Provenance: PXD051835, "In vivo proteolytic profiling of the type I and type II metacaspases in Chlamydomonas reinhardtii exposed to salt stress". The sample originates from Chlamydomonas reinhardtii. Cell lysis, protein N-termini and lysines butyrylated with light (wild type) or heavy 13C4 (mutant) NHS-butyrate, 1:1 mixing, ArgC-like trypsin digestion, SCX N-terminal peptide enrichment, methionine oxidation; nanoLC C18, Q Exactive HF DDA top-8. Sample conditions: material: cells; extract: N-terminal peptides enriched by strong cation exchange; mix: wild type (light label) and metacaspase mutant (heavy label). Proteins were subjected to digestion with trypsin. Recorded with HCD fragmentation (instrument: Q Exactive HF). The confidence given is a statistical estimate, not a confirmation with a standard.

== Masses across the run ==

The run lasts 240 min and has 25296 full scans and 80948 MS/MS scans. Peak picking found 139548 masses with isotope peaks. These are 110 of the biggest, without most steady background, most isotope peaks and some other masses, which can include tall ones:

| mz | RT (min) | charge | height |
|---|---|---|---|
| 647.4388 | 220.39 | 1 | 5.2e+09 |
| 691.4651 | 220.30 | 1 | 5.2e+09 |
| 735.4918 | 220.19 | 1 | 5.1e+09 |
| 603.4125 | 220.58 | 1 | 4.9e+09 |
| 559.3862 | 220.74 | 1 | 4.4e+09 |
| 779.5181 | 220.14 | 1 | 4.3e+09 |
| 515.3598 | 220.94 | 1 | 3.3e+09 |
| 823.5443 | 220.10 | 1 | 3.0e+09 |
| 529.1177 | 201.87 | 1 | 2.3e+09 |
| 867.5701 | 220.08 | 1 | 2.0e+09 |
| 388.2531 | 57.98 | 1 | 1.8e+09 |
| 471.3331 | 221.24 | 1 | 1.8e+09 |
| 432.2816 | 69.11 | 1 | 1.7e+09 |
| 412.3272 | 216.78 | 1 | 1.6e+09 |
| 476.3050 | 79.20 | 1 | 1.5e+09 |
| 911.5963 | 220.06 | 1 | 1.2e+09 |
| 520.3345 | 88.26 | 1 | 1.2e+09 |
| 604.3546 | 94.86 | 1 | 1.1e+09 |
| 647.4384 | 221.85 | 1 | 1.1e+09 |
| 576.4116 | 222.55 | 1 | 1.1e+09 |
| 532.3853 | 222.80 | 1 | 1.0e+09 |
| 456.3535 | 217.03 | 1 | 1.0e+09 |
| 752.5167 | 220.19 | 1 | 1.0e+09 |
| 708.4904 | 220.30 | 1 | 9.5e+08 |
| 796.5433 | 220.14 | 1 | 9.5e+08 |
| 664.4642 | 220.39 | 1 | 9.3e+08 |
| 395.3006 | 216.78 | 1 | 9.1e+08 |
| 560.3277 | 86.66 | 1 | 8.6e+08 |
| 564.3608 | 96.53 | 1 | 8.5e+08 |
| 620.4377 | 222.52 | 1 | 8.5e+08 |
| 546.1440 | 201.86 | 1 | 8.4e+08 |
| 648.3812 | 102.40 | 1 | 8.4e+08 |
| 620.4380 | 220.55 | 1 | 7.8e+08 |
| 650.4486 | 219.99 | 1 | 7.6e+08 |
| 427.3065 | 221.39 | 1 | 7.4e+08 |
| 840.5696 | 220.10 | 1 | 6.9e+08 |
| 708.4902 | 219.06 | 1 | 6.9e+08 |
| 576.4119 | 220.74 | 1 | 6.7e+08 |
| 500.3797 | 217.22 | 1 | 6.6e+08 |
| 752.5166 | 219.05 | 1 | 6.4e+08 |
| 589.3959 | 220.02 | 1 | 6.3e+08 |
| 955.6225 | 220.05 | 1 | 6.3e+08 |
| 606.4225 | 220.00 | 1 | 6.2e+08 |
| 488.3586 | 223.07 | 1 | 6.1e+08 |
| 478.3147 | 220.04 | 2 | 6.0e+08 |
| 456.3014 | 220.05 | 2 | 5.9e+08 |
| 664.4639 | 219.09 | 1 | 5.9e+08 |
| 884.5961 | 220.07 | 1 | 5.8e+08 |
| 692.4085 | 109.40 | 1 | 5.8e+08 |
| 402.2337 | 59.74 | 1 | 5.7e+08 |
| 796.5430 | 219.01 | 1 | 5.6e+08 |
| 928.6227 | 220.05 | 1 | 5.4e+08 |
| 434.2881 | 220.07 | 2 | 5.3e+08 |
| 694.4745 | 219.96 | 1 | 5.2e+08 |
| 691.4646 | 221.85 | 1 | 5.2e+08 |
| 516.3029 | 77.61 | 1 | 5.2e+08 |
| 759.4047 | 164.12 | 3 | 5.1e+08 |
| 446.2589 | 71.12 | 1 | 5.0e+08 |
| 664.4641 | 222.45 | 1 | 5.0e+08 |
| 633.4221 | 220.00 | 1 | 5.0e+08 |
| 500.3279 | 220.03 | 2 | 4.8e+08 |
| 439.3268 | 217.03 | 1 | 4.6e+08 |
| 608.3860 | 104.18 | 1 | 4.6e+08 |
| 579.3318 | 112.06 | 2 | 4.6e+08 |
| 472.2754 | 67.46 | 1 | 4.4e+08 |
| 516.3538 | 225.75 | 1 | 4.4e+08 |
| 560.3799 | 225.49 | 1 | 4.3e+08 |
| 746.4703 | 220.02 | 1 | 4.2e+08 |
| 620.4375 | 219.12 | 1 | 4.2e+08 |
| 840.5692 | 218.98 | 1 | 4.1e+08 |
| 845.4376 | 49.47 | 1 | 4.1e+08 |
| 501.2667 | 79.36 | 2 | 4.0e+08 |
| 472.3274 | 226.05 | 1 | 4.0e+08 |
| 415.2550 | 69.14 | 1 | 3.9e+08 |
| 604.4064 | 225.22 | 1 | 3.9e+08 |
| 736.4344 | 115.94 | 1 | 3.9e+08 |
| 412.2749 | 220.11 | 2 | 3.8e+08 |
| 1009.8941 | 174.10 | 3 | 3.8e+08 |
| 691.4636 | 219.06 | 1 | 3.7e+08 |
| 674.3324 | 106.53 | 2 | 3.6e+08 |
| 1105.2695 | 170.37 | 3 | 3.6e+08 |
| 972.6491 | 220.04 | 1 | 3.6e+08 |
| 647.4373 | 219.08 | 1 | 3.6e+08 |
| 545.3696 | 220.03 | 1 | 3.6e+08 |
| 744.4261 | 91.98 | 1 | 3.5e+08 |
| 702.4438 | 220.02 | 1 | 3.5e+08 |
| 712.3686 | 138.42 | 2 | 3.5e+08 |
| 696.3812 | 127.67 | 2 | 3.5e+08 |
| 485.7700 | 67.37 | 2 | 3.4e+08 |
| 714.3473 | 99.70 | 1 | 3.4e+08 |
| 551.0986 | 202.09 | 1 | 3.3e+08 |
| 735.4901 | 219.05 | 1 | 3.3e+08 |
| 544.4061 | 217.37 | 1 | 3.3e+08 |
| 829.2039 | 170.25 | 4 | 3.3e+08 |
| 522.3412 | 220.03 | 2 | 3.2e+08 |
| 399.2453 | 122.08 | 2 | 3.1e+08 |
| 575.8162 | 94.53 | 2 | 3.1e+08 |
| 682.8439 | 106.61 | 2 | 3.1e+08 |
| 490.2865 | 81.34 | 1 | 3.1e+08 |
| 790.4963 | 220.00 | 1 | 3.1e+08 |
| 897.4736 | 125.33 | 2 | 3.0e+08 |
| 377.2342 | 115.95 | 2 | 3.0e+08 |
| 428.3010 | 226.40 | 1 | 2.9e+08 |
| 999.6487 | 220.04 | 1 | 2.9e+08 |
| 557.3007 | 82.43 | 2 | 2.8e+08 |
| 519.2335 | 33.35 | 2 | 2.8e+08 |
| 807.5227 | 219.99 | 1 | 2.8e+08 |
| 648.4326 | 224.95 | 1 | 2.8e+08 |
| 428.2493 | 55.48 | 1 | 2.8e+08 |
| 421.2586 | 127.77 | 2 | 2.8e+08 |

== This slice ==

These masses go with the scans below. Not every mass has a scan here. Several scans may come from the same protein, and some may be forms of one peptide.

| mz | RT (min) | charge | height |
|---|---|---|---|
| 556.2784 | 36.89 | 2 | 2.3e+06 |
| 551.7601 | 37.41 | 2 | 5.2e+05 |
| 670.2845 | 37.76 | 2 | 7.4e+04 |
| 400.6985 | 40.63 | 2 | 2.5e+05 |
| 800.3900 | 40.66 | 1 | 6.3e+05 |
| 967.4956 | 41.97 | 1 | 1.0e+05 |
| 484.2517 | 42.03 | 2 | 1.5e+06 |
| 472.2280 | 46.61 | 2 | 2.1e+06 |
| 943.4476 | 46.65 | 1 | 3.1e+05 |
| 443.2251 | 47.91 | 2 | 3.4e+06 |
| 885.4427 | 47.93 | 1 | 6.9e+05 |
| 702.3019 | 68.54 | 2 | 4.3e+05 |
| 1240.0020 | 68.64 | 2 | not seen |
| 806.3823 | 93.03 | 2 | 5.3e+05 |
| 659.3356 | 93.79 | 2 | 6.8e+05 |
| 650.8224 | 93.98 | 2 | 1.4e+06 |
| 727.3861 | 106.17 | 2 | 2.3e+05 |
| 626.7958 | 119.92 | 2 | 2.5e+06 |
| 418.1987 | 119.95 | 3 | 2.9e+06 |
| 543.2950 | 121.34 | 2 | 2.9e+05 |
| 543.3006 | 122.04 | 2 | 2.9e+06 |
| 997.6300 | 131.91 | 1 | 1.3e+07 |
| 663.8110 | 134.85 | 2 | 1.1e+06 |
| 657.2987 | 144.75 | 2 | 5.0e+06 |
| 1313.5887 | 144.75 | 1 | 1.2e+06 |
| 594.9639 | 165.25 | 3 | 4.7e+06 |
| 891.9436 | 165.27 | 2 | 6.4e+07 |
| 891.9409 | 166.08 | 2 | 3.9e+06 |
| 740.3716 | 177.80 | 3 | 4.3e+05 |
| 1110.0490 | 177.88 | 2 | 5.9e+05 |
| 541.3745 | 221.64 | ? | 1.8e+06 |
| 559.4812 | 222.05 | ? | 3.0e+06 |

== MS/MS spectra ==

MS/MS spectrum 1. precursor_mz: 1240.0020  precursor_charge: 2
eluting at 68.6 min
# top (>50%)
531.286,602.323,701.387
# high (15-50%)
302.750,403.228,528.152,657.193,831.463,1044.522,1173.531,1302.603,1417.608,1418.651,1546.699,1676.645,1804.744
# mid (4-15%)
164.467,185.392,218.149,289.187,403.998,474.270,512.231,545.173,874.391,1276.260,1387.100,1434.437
Best candidate: ADNDEEEEEDEEDEVVAGGQAAK isolated at M+1 [95%]
Ions assigned: 218.149 y2 +AK, 289.187 y3 +A, 474.270 y5 +GQ, 531.286 y6 +G, 602.323 y7 +A, 701.387 y8 +V, 1044.522 y11 +DEV, 1302.603 y13 +EE, 1417.608 y14 +D, 1546.699 y15 +E, 1804.744 y17 +EE, 545.173 b5, 1434.437 b12, 528.152 b5-NH3, 657.193 b6-NH3

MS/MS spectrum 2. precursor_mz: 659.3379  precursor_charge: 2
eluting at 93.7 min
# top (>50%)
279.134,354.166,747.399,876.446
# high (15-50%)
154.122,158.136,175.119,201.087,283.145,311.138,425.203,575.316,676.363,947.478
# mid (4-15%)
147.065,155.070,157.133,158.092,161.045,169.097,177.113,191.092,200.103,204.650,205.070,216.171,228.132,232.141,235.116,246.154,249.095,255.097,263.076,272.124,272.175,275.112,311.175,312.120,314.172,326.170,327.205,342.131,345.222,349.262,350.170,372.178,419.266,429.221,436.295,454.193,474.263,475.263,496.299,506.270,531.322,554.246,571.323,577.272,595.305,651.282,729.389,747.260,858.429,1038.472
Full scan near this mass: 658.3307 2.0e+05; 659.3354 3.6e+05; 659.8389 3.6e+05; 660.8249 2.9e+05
Best candidate: QELAEATTEVAR [99%]
Ions assigned: 175.119 y1 +R, 246.154 y2 +A, 345.222 y3 +V, 474.263 y4 +E, 575.316 y5 +T, 676.363 y6 +T, 747.399 y7 +A, 876.446 y8 +E, 947.478 y9 +A, 595.305 y11(2+) +EL, 158.092 y1-NH3, 729.389 y7-H2O, 858.429 y8-H2O, 354.166 b3-NH3, 425.203 b4-NH3, 554.246 b5-NH3, 201.087 int(AE), 272.124 int(AEA), 314.172 int(ELA)

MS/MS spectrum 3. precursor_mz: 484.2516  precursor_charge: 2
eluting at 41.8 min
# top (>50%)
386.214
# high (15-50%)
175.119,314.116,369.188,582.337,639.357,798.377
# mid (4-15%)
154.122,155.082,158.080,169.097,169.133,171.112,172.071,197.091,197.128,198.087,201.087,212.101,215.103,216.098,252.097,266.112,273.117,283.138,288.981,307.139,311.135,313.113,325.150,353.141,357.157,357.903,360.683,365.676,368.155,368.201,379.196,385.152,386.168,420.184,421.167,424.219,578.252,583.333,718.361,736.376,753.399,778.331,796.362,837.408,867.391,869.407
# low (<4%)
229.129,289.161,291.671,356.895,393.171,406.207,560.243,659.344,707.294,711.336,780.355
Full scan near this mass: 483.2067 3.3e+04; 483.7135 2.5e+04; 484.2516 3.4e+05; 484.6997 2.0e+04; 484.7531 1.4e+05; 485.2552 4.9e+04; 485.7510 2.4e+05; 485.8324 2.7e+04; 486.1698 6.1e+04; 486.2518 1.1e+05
Best candidate: [+42.0106]-ATNGPVPNR [99%]
Ions assigned: 175.119 y1 +R, 289.161 y2 +N, 386.214 y3 +P, 582.337 y5 +PV, 291.671 y5(2+), 639.357 y6 +G, 753.399 y7 +N, 215.103 b2 +[+42.0106]-AT, 386.168 b4 +NG, 369.188 y3-NH3, 736.376 y7-NH3, 197.091 b2-H2O, 311.135 b3-H2O, 368.155 b4-H2O, 155.082 int(GP), 169.133 int(PV-CO), 172.071 int(NG), 197.128 int(PV), 198.087 int(TN-H2O), 212.101 int(PN), 216.098 int(TN), 273.117 int(TNG)

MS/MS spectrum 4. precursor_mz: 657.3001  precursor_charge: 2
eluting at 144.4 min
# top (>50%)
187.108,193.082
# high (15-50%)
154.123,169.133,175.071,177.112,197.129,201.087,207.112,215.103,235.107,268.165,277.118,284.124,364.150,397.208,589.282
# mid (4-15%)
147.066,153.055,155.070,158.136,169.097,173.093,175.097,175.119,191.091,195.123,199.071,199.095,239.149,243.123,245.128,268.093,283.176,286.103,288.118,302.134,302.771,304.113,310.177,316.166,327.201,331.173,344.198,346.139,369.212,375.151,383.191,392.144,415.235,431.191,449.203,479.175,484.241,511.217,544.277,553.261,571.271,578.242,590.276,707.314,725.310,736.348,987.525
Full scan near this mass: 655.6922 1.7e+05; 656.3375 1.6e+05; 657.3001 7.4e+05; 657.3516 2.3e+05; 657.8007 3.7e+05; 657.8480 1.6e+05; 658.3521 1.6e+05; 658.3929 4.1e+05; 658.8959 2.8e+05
Best candidate: DVSFEFPVAESS [99%]
Ions assigned: 193.082 y2 +SS, 589.282 y6, 736.348 y7 +F, 215.103 b2 +DV, 302.134 b3 +S, 449.203 b4 +F, 578.242 b5 +E, 725.310 b6 +F, 175.071 y2-H2O, 304.113 y3-H2O, 375.151 y4-H2O, 571.271 y6-H2O, 284.124 b3-H2O, 431.191 b4-H2O, 187.108 a2, 268.165 int(PVA), 288.118 int(AES), 344.198 int(FPV), 346.139 int(SFE-H2O), 364.150 int(SFE), 397.208 int(PVAE), 415.235 int(FPVA), 484.241 int(PVAES), 511.217 int(SFEF)

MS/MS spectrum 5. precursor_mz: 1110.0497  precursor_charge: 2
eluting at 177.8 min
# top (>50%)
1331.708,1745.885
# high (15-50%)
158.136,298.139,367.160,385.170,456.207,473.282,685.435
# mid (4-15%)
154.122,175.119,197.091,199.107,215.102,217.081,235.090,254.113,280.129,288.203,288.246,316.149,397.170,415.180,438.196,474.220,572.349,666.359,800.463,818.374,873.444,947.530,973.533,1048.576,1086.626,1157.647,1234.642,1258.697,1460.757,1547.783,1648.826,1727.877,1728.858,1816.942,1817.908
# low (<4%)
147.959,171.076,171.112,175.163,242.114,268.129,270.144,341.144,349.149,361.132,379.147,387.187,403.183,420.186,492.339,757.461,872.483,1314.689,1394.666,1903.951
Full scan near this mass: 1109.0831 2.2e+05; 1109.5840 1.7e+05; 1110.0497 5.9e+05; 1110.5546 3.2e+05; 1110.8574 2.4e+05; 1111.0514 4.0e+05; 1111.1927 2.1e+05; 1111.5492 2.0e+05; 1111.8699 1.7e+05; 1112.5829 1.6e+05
Best candidate: [+42.0106]-ATTSAPTSEPWTFDLVGQLR [99%]
Ions assigned: 175.119 y1 +R, 288.203 y2 +L, 473.282 y4 +GQ, 572.349 y5 +V, 685.435 y6 +L, 800.463 y7 +D, 947.530 y8 +F, 1048.576 y9 +T, 1331.708 y11 +PW, 666.359 y11(2+), 1460.757 y12 +E, 1547.783 y13 +S, 1648.826 y14 +T, 1745.885 y15 +P, 873.444 y15(2+), 1816.942 y16 +A, 1903.951 y17 +S, 215.102 b2 +[+42.0106]-AT, 316.149 b3 +T, 403.183 b4 +S, 474.220 b5 +A, 1314.689 y11-NH3, 1727.877 y15-H2O, 1728.858 y15-NH3, 197.091 b2-H2O, 298.139 b3-H2O, 385.170 b4-H2O, 456.207 b5-H2O, 171.112 int(PT-CO), 199.107 int(PT), 217.081 int(SE), 270.144 int(APT), 415.180 int(PTSE)

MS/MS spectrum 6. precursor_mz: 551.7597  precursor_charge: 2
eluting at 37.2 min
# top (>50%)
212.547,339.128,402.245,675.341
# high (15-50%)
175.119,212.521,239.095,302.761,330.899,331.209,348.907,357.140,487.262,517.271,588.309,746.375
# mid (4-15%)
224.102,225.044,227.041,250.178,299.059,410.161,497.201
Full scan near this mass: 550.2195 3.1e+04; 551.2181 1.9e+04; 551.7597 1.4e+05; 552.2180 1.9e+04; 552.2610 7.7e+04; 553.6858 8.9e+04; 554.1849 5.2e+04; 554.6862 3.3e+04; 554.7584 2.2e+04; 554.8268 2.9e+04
Best candidate: [-17.0265]-QSASASADAGVR [99%]
Ions assigned: 175.119 y1 +R, 331.209 y3 +GV, 402.245 y4 +A, 517.271 y5 +D, 588.309 y6 +A, 675.341 y7 +S, 746.375 y8 +A, 357.140 b4, 339.128 b4-H2O, 497.201 b6-H2O

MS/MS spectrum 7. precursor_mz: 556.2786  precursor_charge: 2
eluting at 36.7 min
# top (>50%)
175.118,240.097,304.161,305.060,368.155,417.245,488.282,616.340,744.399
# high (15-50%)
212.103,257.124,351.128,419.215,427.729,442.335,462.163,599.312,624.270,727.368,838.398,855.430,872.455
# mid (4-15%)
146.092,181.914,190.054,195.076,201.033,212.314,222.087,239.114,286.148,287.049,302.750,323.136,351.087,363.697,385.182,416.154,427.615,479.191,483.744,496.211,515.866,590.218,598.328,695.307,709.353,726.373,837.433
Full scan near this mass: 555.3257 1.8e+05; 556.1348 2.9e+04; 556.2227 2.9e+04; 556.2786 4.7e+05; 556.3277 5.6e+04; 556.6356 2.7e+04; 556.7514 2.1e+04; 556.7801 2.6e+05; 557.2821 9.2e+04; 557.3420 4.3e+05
Best candidate: [-17.0265]-QQQQQALER [99%]
Ions assigned: 175.118 y1 +R, 304.161 y2 +E, 417.245 y3 +L, 488.282 y4 +A, 616.340 y5 +Q, 744.399 y6 +Q, 872.455 y7 +Q, 240.097 b2 +[-17.0265]-QQ, 368.155 b3 +Q, 496.211 b4 +Q, 624.270 b5 +Q, 695.307 b6 +A, 286.148 y2-H2O, 598.328 y5-H2O, 599.312 y5-NH3, 727.368 y6-NH3, 363.697 y6-H2O(2+), 855.430 y7-NH3, 427.729 y7-H2O(2+), 222.087 b2-H2O, 351.128 b3-NH3, 479.191 b4-NH3, 212.103 a2, 257.124 int(QQ), 385.182 int(QQQ)

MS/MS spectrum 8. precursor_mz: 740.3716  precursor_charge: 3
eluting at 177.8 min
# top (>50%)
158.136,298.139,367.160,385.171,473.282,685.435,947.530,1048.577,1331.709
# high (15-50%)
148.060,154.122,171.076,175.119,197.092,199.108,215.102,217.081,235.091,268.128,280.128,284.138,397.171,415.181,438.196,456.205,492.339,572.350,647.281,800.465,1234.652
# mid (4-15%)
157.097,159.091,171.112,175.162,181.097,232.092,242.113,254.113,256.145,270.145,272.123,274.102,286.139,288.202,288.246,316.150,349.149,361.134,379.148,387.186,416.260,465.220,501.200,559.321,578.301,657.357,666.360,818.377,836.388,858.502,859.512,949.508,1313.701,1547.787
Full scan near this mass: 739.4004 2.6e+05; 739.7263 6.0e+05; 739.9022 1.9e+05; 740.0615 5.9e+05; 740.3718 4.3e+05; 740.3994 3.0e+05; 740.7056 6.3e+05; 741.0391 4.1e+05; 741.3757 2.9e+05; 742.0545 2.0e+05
Same neutral mass as scan 5, at another charge and at about the same time. Recurring here: scan 5's y5, y6, y7, y8, y9, y11, y11(2+) and y13.
Best candidate: [+42.0106]-ATTSAPTSEPWTFDLVGQLR [99%]
Ions assigned: 175.119 y1 +R, 288.202 y2 +L, 416.260 y3 +Q, 473.282 y4 +G, 572.350 y5 +V, 685.435 y6 +L, 800.465 y7 +D, 947.530 y8 +F, 1048.577 y9 +T, 1234.652 y10 +W, 1331.709 y11 +P, 666.360 y11(2+), 1547.787 y13 +SE, 215.102 b2 +[+42.0106]-AT, 316.150 b3 +T, 1313.701 y11-H2O, 657.357 y11-H2O(2+), 197.092 b2-H2O, 298.139 b3-H2O, 385.171 b4-H2O, 456.205 b5-H2O, 157.097 int(VG), 171.112 int(PT-CO), 181.097 int(PT-H2O), 199.108 int(PT), 217.081 int(SE), 256.145 int(PW-CO), 268.128 int(PTS-H2O), 270.145 int(APT), 284.138 int(PW), 286.139 int(PTS), 415.181 int(PTSE), 647.281 int(PWTFD), 159.091 immonium W

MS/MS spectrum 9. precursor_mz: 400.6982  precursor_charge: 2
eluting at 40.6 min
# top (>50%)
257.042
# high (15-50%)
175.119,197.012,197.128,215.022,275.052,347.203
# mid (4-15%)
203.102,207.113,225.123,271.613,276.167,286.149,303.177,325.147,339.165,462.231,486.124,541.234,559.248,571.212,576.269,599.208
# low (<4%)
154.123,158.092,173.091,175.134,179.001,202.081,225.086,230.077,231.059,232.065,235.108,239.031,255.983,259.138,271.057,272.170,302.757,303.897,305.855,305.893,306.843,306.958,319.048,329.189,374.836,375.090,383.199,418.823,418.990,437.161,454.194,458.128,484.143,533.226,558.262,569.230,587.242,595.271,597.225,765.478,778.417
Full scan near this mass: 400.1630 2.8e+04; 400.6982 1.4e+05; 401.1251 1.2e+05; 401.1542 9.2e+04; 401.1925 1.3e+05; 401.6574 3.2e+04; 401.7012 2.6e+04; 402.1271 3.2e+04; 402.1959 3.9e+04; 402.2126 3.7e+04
Best candidate: [-17.0265]-QLNDATR [99%]
Ions assigned: 175.119 y1 +R, 276.167 y2 +T, 347.203 y3 +A, 462.231 y4 +D, 576.269 y5 +N, 225.123 b2 +[-17.0265]-QL, 339.165 b3 +N, 454.194 b4 +D, 158.092 y1-NH3, 259.138 y2-NH3, 329.189 y3-H2O, 558.262 y5-H2O, 559.248 y5-NH3, 207.113 b2-H2O, 437.161 b4-NH3, 197.128 a2

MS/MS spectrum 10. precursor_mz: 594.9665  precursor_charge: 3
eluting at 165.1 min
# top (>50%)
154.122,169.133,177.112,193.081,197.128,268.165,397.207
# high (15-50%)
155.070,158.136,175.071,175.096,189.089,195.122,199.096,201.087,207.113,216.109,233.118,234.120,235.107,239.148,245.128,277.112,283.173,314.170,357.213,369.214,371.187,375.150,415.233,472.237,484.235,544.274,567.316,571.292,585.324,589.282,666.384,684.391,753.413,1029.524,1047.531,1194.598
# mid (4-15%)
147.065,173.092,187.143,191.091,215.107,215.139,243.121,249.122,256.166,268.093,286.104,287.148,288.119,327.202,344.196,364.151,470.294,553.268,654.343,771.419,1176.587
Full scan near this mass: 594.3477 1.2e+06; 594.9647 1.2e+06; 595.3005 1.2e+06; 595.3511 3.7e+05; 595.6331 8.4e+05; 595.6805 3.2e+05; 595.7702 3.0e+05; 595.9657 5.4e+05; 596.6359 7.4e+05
Against scan 4, this peptide measures about 469.29 Da heavier. Shared peaks include that scan's y2 and y6. Moved by the same mass: that scan's b2 to 684.391 (b6 here), b3 to 771.419 (b7 here), b5 to 1047.531 (b9 here), b6 to 1194.598 (b10 here).
Best candidate: LTGK[+70.0419]DVSFEFPVAESS [90%]
Ions assigned: 193.081 y2 +SS, 589.282 y6, 215.139 b2 +LT, 470.294 b4 +GK[+70.0419], 585.324 b5 +D, 684.391 b6 +V, 771.419 b7 +S, 1047.531 b9 +FE, 1194.598 b10 +F, 175.071 y2-H2O, 375.150 y4-H2O, 197.128 b2-H2O, 567.316 b5-H2O, 666.384 b6-H2O, 753.413 b7-H2O, 1029.524 b9-H2O, 1176.587 b10-H2O, 187.143 a2, 268.165 int(PVA), 288.119 int(AES), 344.196 int(FPV), 357.213 int(TGK[+70.0419]), 364.151 int(SFE), 397.207 int(PVAE), 415.233 int(FPVA), 472.237 int(TGK[+70.0419]D)

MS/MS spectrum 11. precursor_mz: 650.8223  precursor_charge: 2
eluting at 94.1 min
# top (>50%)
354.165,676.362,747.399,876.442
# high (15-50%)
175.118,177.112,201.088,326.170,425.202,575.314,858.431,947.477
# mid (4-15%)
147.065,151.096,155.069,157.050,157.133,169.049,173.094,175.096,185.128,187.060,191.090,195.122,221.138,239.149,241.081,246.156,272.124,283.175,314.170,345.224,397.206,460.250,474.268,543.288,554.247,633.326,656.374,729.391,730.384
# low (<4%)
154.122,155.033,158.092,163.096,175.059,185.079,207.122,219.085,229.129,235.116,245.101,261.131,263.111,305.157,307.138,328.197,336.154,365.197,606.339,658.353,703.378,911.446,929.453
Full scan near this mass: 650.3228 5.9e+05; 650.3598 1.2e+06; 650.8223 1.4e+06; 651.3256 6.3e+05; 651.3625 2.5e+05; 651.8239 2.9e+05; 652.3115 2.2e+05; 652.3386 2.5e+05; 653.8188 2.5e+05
Relative to scan 2, this peptide measures about 17.03 Da lighter. Shared peaks include scan 2's y2, y3, y4, y5, y6, y7, y8 and y9.
Best candidate: [-17.0265]-QELAEATTEVAR [99%]
Ions assigned: 175.118 y1 +R, 246.156 y2 +A, 345.224 y3 +V, 474.268 y4 +E, 575.314 y5 +T, 676.362 y6 +T, 747.399 y7 +A, 876.442 y8 +E, 947.477 y9 +A, 241.081 b2 +[-17.0265]-QE, 354.165 b3 +L, 425.202 b4 +A, 554.247 b5 +E, 158.092 y1-NH3, 229.129 y2-NH3, 328.197 y3-NH3, 658.353 y6-H2O, 729.391 y7-H2O, 365.197 y7-H2O(2+), 858.431 y8-H2O, 336.154 b3-H2O, 326.170 a3, 397.206 a4, 157.133 int(LA-CO), 173.094 int(AT), 185.128 int(LA), 201.088 int(AE), 272.124 int(AEA), 314.170 int(ELA)

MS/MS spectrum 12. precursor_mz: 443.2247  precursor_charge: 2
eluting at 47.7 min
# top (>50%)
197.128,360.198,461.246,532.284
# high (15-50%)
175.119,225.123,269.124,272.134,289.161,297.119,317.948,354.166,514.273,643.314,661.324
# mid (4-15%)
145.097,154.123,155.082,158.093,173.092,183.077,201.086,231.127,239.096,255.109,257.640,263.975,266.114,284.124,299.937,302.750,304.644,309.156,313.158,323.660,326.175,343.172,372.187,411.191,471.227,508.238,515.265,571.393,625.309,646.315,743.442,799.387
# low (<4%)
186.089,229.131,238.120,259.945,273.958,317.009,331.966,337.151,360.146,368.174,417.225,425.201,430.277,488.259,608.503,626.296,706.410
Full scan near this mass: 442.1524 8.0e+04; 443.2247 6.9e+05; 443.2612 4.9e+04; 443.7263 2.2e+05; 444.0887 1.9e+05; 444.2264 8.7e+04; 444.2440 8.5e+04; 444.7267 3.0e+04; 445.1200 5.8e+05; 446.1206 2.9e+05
Best candidate: [-17.0265]-QLEATANR [99%]
Ions assigned: 175.119 y1 +R, 289.161 y2 +N, 360.198 y3 +A, 461.246 y4 +T, 231.127 y4(2+), 532.284 y5 +A, 661.324 y6 +E, 225.123 b2 +[-17.0265]-QL, 354.166 b3 +E, 425.201 b4 +A, 158.093 y1-NH3, 272.134 y2-NH3, 343.172 y3-NH3, 514.273 y5-H2O, 257.640 y5-H2O(2+), 643.314 y6-H2O, 508.238 b5-H2O, 197.128 a2, 326.175 a3, 145.097 int(AT-CO), 155.082 int(AT-H2O), 173.092 int(AT), 183.077 int(EA-H2O), 201.086 int(EA)

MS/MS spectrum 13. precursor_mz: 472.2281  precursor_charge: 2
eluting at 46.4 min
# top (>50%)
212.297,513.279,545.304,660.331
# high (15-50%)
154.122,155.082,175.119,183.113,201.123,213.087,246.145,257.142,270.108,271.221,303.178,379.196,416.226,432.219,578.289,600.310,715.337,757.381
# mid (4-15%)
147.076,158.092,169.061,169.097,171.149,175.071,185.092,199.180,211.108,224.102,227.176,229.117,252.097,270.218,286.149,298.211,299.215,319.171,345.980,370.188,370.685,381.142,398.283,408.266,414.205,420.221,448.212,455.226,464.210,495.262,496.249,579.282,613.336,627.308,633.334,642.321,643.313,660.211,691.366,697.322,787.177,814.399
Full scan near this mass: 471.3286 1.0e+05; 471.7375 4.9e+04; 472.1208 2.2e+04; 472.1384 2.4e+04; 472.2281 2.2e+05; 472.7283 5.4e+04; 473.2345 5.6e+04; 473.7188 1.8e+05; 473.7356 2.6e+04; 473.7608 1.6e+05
Best candidate: [+42.0106]-SGPDLEQR [99%]
Ions assigned: 175.119 y1 +R, 303.178 y2 +Q, 432.219 y3 +E, 545.304 y4 +L, 660.331 y5 +D, 757.381 y6 +P, 379.196 y6(2+), 814.399 y7 +G, 158.092 y1-NH3, 286.149 y2-NH3, 414.205 y3-H2O, 642.321 y5-H2O, 370.188 y6-H2O(2+), 370.685 y6-NH3(2+), 169.061 b2-H2O, 381.142 b4-H2O, 270.108 int(GPD)

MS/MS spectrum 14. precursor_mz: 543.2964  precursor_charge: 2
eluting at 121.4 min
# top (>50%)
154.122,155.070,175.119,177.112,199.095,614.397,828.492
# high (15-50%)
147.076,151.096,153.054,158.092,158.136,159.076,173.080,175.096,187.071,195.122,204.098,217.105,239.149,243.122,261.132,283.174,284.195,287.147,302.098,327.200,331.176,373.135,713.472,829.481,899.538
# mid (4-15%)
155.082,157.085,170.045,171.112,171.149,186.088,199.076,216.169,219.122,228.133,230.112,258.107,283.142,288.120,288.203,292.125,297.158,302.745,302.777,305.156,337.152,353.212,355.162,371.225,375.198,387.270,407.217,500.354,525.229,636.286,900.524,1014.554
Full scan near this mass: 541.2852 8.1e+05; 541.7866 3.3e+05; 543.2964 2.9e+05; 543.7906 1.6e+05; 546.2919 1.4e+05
Best candidate: ADADVNLVIR [99%]
Ions assigned: 175.119 y1 +R, 288.203 y2 +I, 387.270 y3 +V, 500.354 y4 +L, 614.397 y5 +N, 713.472 y6 +V, 828.492 y7 +D, 899.538 y8 +A, 1014.554 y9 +D, 187.071 b2 +AD, 258.107 b3 +A, 373.135 b4 +D, 158.092 y1-NH3, 159.076 a2, 230.112 a3, 302.098 int(DAD), 327.200 int(VNL)

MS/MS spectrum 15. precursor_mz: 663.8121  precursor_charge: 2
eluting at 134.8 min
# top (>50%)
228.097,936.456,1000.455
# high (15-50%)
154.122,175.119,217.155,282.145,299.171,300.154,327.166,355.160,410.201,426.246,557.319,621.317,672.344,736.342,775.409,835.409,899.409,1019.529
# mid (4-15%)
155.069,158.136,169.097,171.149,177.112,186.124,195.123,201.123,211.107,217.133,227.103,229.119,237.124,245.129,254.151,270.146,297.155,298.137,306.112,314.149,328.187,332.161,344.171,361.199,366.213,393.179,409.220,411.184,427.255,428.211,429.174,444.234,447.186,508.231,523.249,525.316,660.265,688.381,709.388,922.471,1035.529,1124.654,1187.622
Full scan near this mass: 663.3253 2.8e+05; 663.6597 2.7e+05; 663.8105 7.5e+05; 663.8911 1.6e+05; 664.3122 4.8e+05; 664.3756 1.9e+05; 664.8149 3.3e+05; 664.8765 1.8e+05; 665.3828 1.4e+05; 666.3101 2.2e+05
Best candidate: [+42.0106]-ANVTYDIM[+15.9949]WR [99%]
Ions assigned: 175.119 y1 +R, 361.199 y2 +W, 508.231 y3 +M[+15.9949], 621.317 y4 +I, 736.342 y5 +D, 899.409 y6 +Y, 1000.455 y7 +T, 228.097 b2 +[+42.0106]-AN, 327.166 b3 +V, 428.211 b4 +T, 344.171 y2-NH3, 444.234 y3-CH4SO, 557.319 y4-CH4SO, 672.344 y5-CH4SO, 835.409 y6-CH4SO, 936.456 y7-CH4SO, 1035.529 y8-CH4SO, 410.201 b4-H2O, 411.184 b4-NH3, 299.171 a3

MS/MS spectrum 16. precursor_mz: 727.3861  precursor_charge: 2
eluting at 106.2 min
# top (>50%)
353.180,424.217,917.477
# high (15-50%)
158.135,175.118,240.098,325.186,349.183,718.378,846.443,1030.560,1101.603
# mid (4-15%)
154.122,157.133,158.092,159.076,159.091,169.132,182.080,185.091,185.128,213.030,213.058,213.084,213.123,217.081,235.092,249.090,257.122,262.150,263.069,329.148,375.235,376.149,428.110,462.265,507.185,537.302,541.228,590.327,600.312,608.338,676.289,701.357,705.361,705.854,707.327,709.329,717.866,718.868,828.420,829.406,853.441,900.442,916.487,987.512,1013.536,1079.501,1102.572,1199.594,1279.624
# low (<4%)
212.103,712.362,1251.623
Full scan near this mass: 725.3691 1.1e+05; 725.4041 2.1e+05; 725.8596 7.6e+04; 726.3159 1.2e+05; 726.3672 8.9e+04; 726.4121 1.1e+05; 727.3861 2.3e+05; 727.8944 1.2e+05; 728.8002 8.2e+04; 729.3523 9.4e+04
Best candidate: [-17.0265]-QQLALAQQQLSSR [99%]
Ions assigned: 175.118 y1 +R, 262.150 y2 +S, 349.183 y3 +S, 462.265 y4 +L, 590.327 y5 +Q, 718.378 y6 +Q, 846.443 y7 +Q, 917.477 y8 +A, 1030.560 y9 +L, 1101.603 y10 +A, 240.098 b2 +[-17.0265]-QQ, 353.180 b3 +L, 424.217 b4 +A, 537.302 b5 +L, 608.338 b6 +A, 158.092 y1-NH3, 701.357 y6-NH3, 829.406 y7-NH3, 900.442 y8-NH3, 1013.536 y9-NH3, 212.103 a2, 325.186 a3, 718.868 parent-NH3(2+), 157.133 int(LA-CO), 185.128 int(LA), 257.122 int(QQ)

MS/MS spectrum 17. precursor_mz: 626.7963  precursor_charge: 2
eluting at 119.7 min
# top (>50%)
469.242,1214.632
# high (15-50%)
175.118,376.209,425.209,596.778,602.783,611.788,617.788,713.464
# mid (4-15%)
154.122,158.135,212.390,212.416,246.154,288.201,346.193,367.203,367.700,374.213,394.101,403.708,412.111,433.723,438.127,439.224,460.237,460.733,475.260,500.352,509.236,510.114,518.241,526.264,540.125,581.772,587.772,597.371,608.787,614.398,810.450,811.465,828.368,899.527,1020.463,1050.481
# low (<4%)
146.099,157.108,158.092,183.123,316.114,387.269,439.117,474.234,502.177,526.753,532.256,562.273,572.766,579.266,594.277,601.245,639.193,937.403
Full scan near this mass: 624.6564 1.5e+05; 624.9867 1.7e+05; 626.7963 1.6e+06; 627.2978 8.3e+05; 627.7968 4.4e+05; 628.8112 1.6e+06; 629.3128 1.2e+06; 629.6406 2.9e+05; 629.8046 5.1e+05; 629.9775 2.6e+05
Relative to scan 14, this peptide measures about 167.00 Da heavier. The peaks in common include that scan's y1, y2, y3, y4, y5, y6 and y8. Shifted by that mass: that scan's b4 to 540.125 (b5 here).
Best candidate: S[+79.9663]ADADVNLVIR [95%]
Ions assigned: 175.118 y1 +R, 288.201 y2 +I, 387.269 y3 +V, 500.352 y4 +L, 614.398 y5 +N, 713.464 y6 +V, 899.527 y8 +AD, 540.125 b5, 639.193 b6 +V, 157.108 y1-H2O, 158.092 y1-NH3, 597.371 y5-NH3, 811.465 y7-NH3, 617.788 parent-H2O(2+)

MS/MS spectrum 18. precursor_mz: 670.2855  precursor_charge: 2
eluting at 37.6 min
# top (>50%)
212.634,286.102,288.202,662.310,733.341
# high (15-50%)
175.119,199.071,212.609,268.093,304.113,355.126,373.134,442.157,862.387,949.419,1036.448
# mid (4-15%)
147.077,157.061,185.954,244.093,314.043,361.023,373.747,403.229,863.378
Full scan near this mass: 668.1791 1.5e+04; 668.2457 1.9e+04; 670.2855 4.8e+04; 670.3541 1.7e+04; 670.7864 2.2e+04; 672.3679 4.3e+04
Best candidate: [+42.0106]-SSSSSEAGSDDLR [99%]
Ions assigned: 175.119 y1 +R, 288.202 y2 +L, 403.229 y3 +D, 662.310 y6 +GSD, 733.341 y7 +A, 862.387 y8 +E, 949.419 y9 +S, 1036.448 y10 +S, 304.113 b3 +[+42.0106]-SSS, 199.071 b2-H2O, 286.102 b3-H2O, 373.134 b4-H2O

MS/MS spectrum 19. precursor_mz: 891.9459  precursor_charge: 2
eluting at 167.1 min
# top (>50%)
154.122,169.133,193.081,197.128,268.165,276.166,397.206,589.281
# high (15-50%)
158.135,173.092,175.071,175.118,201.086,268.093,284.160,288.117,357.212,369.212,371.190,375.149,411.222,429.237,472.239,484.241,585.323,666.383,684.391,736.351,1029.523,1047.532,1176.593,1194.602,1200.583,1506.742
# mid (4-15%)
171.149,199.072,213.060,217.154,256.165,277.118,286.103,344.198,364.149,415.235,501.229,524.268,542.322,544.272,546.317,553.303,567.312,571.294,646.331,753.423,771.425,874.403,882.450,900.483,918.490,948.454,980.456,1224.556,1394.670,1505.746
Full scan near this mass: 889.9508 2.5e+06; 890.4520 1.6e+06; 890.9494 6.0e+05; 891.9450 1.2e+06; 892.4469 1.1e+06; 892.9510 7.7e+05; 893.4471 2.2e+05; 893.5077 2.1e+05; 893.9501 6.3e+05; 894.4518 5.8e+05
The same neutral mass as scan 10, at another charge, but 2 min later. Shared peaks include that scan's b5, b6, b7, b9, b10, y2 and y6.
Best candidate: LTGK[+70.0419]DVSFEFPVAESS [90%]
Ions assigned: 193.081 y2 +SS, 589.281 y6, 736.351 y7 +F, 585.323 b5, 684.391 b6 +V, 771.425 b7 +S, 918.490 b8 +F, 1047.532 b9 +E, 524.268 b9(2+), 1194.602 b10 +F, 646.331 b11(2+) +P, 175.071 y2-H2O, 375.149 y4-H2O, 197.128 b2-H2O, 567.312 b5-H2O, 666.383 b6-H2O, 900.483 b8-H2O, 1029.523 b9-H2O, 1176.593 b10-H2O, 268.165 int(PVA), 288.117 int(AES), 344.198 int(FPV), 357.212 int(TGK[+70.0419]), 364.149 int(SFE), 371.190 int(GK[+70.0419]D), 397.206 int(PVAE), 415.235 int(FPVA), 472.239 int(TGK[+70.0419]D), 484.241 int(PVAES)

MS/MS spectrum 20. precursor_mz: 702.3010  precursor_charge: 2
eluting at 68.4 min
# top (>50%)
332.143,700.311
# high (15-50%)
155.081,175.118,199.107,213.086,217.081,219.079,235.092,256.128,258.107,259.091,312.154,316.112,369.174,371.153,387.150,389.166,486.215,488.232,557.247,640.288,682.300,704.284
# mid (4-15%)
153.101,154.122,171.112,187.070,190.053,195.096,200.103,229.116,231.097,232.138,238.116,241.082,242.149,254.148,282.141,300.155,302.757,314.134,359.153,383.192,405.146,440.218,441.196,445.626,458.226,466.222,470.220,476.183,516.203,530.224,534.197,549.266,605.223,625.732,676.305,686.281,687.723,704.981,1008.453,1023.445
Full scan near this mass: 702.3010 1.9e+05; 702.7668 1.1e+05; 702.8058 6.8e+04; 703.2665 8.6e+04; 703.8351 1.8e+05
Best candidate: AGEEVAM[+15.9949]PDVGPTD [99%]
Ions assigned: 235.092 y2 +TD, 332.143 y3 +P, 389.166 y4 +G, 488.232 y5 +V, 700.311 y7 +PD, 258.107 b3 +AGE, 387.150 b4 +E, 486.215 b5 +V, 557.247 b6 +A, 704.284 b7 +M[+15.9949], 217.081 y2-H2O, 314.134 y3-H2O, 371.153 y4-H2O, 470.220 y5-H2O, 682.300 y7-H2O, 640.288 b7-CH4SO, 686.281 b7-H2O, 1008.453 b11-CH4SO, 359.153 a4, 155.081 int(GP), 171.112 int(VA), 187.070 int(GE), 199.107 int(PT), 213.086 int(PD), 219.079 int(AM[+15.9949]), 229.116 int(EV), 231.097 int(EE-CO), 238.116 int(GPT-H2O), 241.082 int(EE-H2O), 254.148 int(VGP), 256.128 int(GPT), 259.091 int(EE), 282.141 int(EVA-H2O), 300.155 int(EVA), 312.154 int(PDV), 316.112 int(GEE), 369.174 int(PDVG)

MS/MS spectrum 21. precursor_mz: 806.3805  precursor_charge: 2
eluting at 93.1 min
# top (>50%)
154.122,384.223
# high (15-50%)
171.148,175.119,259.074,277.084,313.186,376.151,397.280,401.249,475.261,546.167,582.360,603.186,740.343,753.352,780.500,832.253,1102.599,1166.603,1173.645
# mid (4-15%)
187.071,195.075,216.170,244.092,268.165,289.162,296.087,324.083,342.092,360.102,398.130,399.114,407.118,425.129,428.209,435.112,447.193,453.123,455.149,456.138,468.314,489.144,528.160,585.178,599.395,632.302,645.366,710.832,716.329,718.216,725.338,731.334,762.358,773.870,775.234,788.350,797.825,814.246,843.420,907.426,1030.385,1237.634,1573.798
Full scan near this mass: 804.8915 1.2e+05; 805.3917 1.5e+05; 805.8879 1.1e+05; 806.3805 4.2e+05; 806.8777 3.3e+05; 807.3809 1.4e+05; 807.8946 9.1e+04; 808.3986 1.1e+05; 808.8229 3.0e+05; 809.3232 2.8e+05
Best candidate: MSMVAGKM[+15.9949]DAVSVNR [45%]
Ions assigned: 175.119 y1 +R, 289.162 y2 +N, 475.261 y4 +SV, 645.366 y6 +AV, 907.426 y8 +M[+15.9949]D

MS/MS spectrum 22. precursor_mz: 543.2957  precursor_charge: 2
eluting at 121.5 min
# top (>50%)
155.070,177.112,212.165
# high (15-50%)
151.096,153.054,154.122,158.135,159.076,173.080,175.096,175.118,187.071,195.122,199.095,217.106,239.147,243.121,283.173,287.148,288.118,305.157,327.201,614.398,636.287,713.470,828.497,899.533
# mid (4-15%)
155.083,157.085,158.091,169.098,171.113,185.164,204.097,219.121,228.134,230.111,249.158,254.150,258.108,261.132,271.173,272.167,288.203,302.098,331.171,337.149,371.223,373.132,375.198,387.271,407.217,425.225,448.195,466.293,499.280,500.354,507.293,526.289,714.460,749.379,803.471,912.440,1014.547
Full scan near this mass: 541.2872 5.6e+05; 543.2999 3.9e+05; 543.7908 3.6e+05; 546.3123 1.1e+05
Same precursor as scan 14 and at about the same time. The peaks in common include that scan's y2, y3, y4, y5, y6, y7, y8 and y9.
Best candidate: ADADVNLVIR [99%]
Ions assigned: 175.118 y1 +R, 288.203 y2 +I, 387.271 y3 +V, 500.354 y4 +L, 614.398 y5 +N, 713.470 y6 +V, 828.497 y7 +D, 899.533 y8 +A, 1014.547 y9 +D, 187.071 b2 +AD, 258.108 b3 +A, 373.132 b4 +D, 158.091 y1-NH3, 271.173 y2-NH3, 159.076 a2, 230.111 a3, 302.098 int(DAD), 327.201 int(VNL)

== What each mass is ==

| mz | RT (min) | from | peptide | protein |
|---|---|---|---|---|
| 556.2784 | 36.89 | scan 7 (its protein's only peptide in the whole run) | [-17.0265]-QQQQQALER | Translocase of chloroplast 159/132 membrane anchor domain-containing protein (A0A2K3CPC6) (rests on one peptide) |
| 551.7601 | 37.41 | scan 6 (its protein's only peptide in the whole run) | [-17.0265]-QSASASADAGVR | Protein kinase domain-containing protein (A0A2K3CXA7) (rests on one peptide) |
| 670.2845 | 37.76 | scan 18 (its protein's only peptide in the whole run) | [+42.0106]-SSSSSEAGSDDLR | Uncharacterized protein (A0A2K3E0L5) (rests on one peptide) |
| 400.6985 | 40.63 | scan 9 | [-17.0265]-QLNDATR | CFAP45 |
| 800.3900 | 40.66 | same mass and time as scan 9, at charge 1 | [-17.0265]-QLNDATR | CFAP45 |
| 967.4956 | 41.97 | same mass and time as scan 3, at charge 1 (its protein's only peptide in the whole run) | [+42.0106]-ATNGPVPNR | Uncharacterized protein (A0A2K3CVC8) (rests on one peptide) |
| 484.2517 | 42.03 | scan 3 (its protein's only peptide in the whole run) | [+42.0106]-ATNGPVPNR | Uncharacterized protein (A0A2K3CVC8) (rests on one peptide) |
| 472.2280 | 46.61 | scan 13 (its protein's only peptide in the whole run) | [+42.0106]-SGPDLEQR | UDP-N-acetylglucosamine diphosphorylase (A0A2K3DKW5) (rests on one peptide) |
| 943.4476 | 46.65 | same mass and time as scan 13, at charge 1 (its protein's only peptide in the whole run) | [+42.0106]-SGPDLEQR | UDP-N-acetylglucosamine diphosphorylase (A0A2K3DKW5) (rests on one peptide) |
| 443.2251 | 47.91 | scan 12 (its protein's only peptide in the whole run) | [-17.0265]-QLEATANR | Uncharacterized protein (A0A2K3DCG6) (rests on one peptide) |
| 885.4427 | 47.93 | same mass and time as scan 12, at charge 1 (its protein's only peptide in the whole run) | [-17.0265]-QLEATANR | Uncharacterized protein (A0A2K3DCG6) (rests on one peptide) |
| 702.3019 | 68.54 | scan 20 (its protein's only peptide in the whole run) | AGEEVAM[+15.9949]PDVGPTD | Uncharacterized protein (A0A2K3D9K8) (rests on one peptide) |
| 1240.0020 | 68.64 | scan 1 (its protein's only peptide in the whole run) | ADNDEEEEEDEEDEVVAGGQAAK isolated at M+1 | Uncharacterized protein (A0A2K3DFK4) (rests on one peptide) |
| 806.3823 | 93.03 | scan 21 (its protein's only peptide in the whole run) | MSMVAGKM[+15.9949]DAVSVNR (only a guess) | fap144, if the peptide is right (rests on one peptide) |
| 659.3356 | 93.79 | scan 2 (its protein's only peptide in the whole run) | QELAEATTEVAR | 26S proteasome non-ATPase regulatory subunit 2 homolog (A0A2K3CVU3) (rests on one peptide) |
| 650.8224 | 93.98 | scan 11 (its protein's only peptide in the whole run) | [-17.0265]-QELAEATTEVAR | 26S proteasome non-ATPase regulatory subunit 2 homolog (A0A2K3CVU3) (rests on one peptide) |
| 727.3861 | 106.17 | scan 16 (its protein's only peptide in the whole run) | [-17.0265]-QQLALAQQQLSSR | Uncharacterized protein (A0A2K3E2H9) (rests on one peptide) |
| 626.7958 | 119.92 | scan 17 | S[+79.9663]ADADVNLVIR | Elongation factor 3 (A8ISZ1) |
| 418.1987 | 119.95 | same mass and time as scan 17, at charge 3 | S[+79.9663]ADADVNLVIR | Elongation factor 3 (A8ISZ1) |
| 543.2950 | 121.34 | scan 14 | ADADVNLVIR | Elongation factor 3 (A8ISZ1) |
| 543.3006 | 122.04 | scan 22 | ADADVNLVIR | Elongation factor 3 (A8ISZ1) |
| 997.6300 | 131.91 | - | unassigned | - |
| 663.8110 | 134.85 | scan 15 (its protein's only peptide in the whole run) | [+42.0106]-ANVTYDIM[+15.9949]WR | ATPase AAA-type core domain-containing protein (A0A2K3DJI6) (rests on one peptide) |
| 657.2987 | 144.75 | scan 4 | DVSFEFPVAESS | 40S ribosomal protein S7 (A8JGI9) |
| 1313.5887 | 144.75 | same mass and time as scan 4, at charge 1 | DVSFEFPVAESS | 40S ribosomal protein S7 (A8JGI9) |
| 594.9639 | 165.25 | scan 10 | LTGK[+70.0419]DVSFEFPVAESS | 40S ribosomal protein S7 (A8JGI9) |
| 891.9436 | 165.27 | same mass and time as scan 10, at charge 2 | LTGK[+70.0419]DVSFEFPVAESS | 40S ribosomal protein S7 (A8JGI9) |
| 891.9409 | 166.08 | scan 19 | LTGK[+70.0419]DVSFEFPVAESS | 40S ribosomal protein S7 (A8JGI9) |
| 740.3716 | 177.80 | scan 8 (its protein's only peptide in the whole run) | [+42.0106]-ATTSAPTSEPWTFDLVGQLR | Uncharacterized protein (A0A2K3DHV6) (rests on one peptide) |
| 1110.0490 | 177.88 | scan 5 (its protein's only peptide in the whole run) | [+42.0106]-ATTSAPTSEPWTFDLVGQLR | Uncharacterized protein (A0A2K3DHV6) (rests on one peptide) |
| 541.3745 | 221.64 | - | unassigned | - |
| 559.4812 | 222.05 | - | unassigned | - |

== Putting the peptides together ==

- Scans 4, 10 and 19: 2 peptides of 40S ribosomal protein S7 (CHLRE_12g498900v5, A8JGI9). These scans cover residues 179-194 of its 194 residues.
- Scans 14, 17 and 22: 2 peptides of Elongation factor 3 (CHLRE_04g222700v5, A8ISZ1). These scans cover residues 2-12 of its 1053 residues.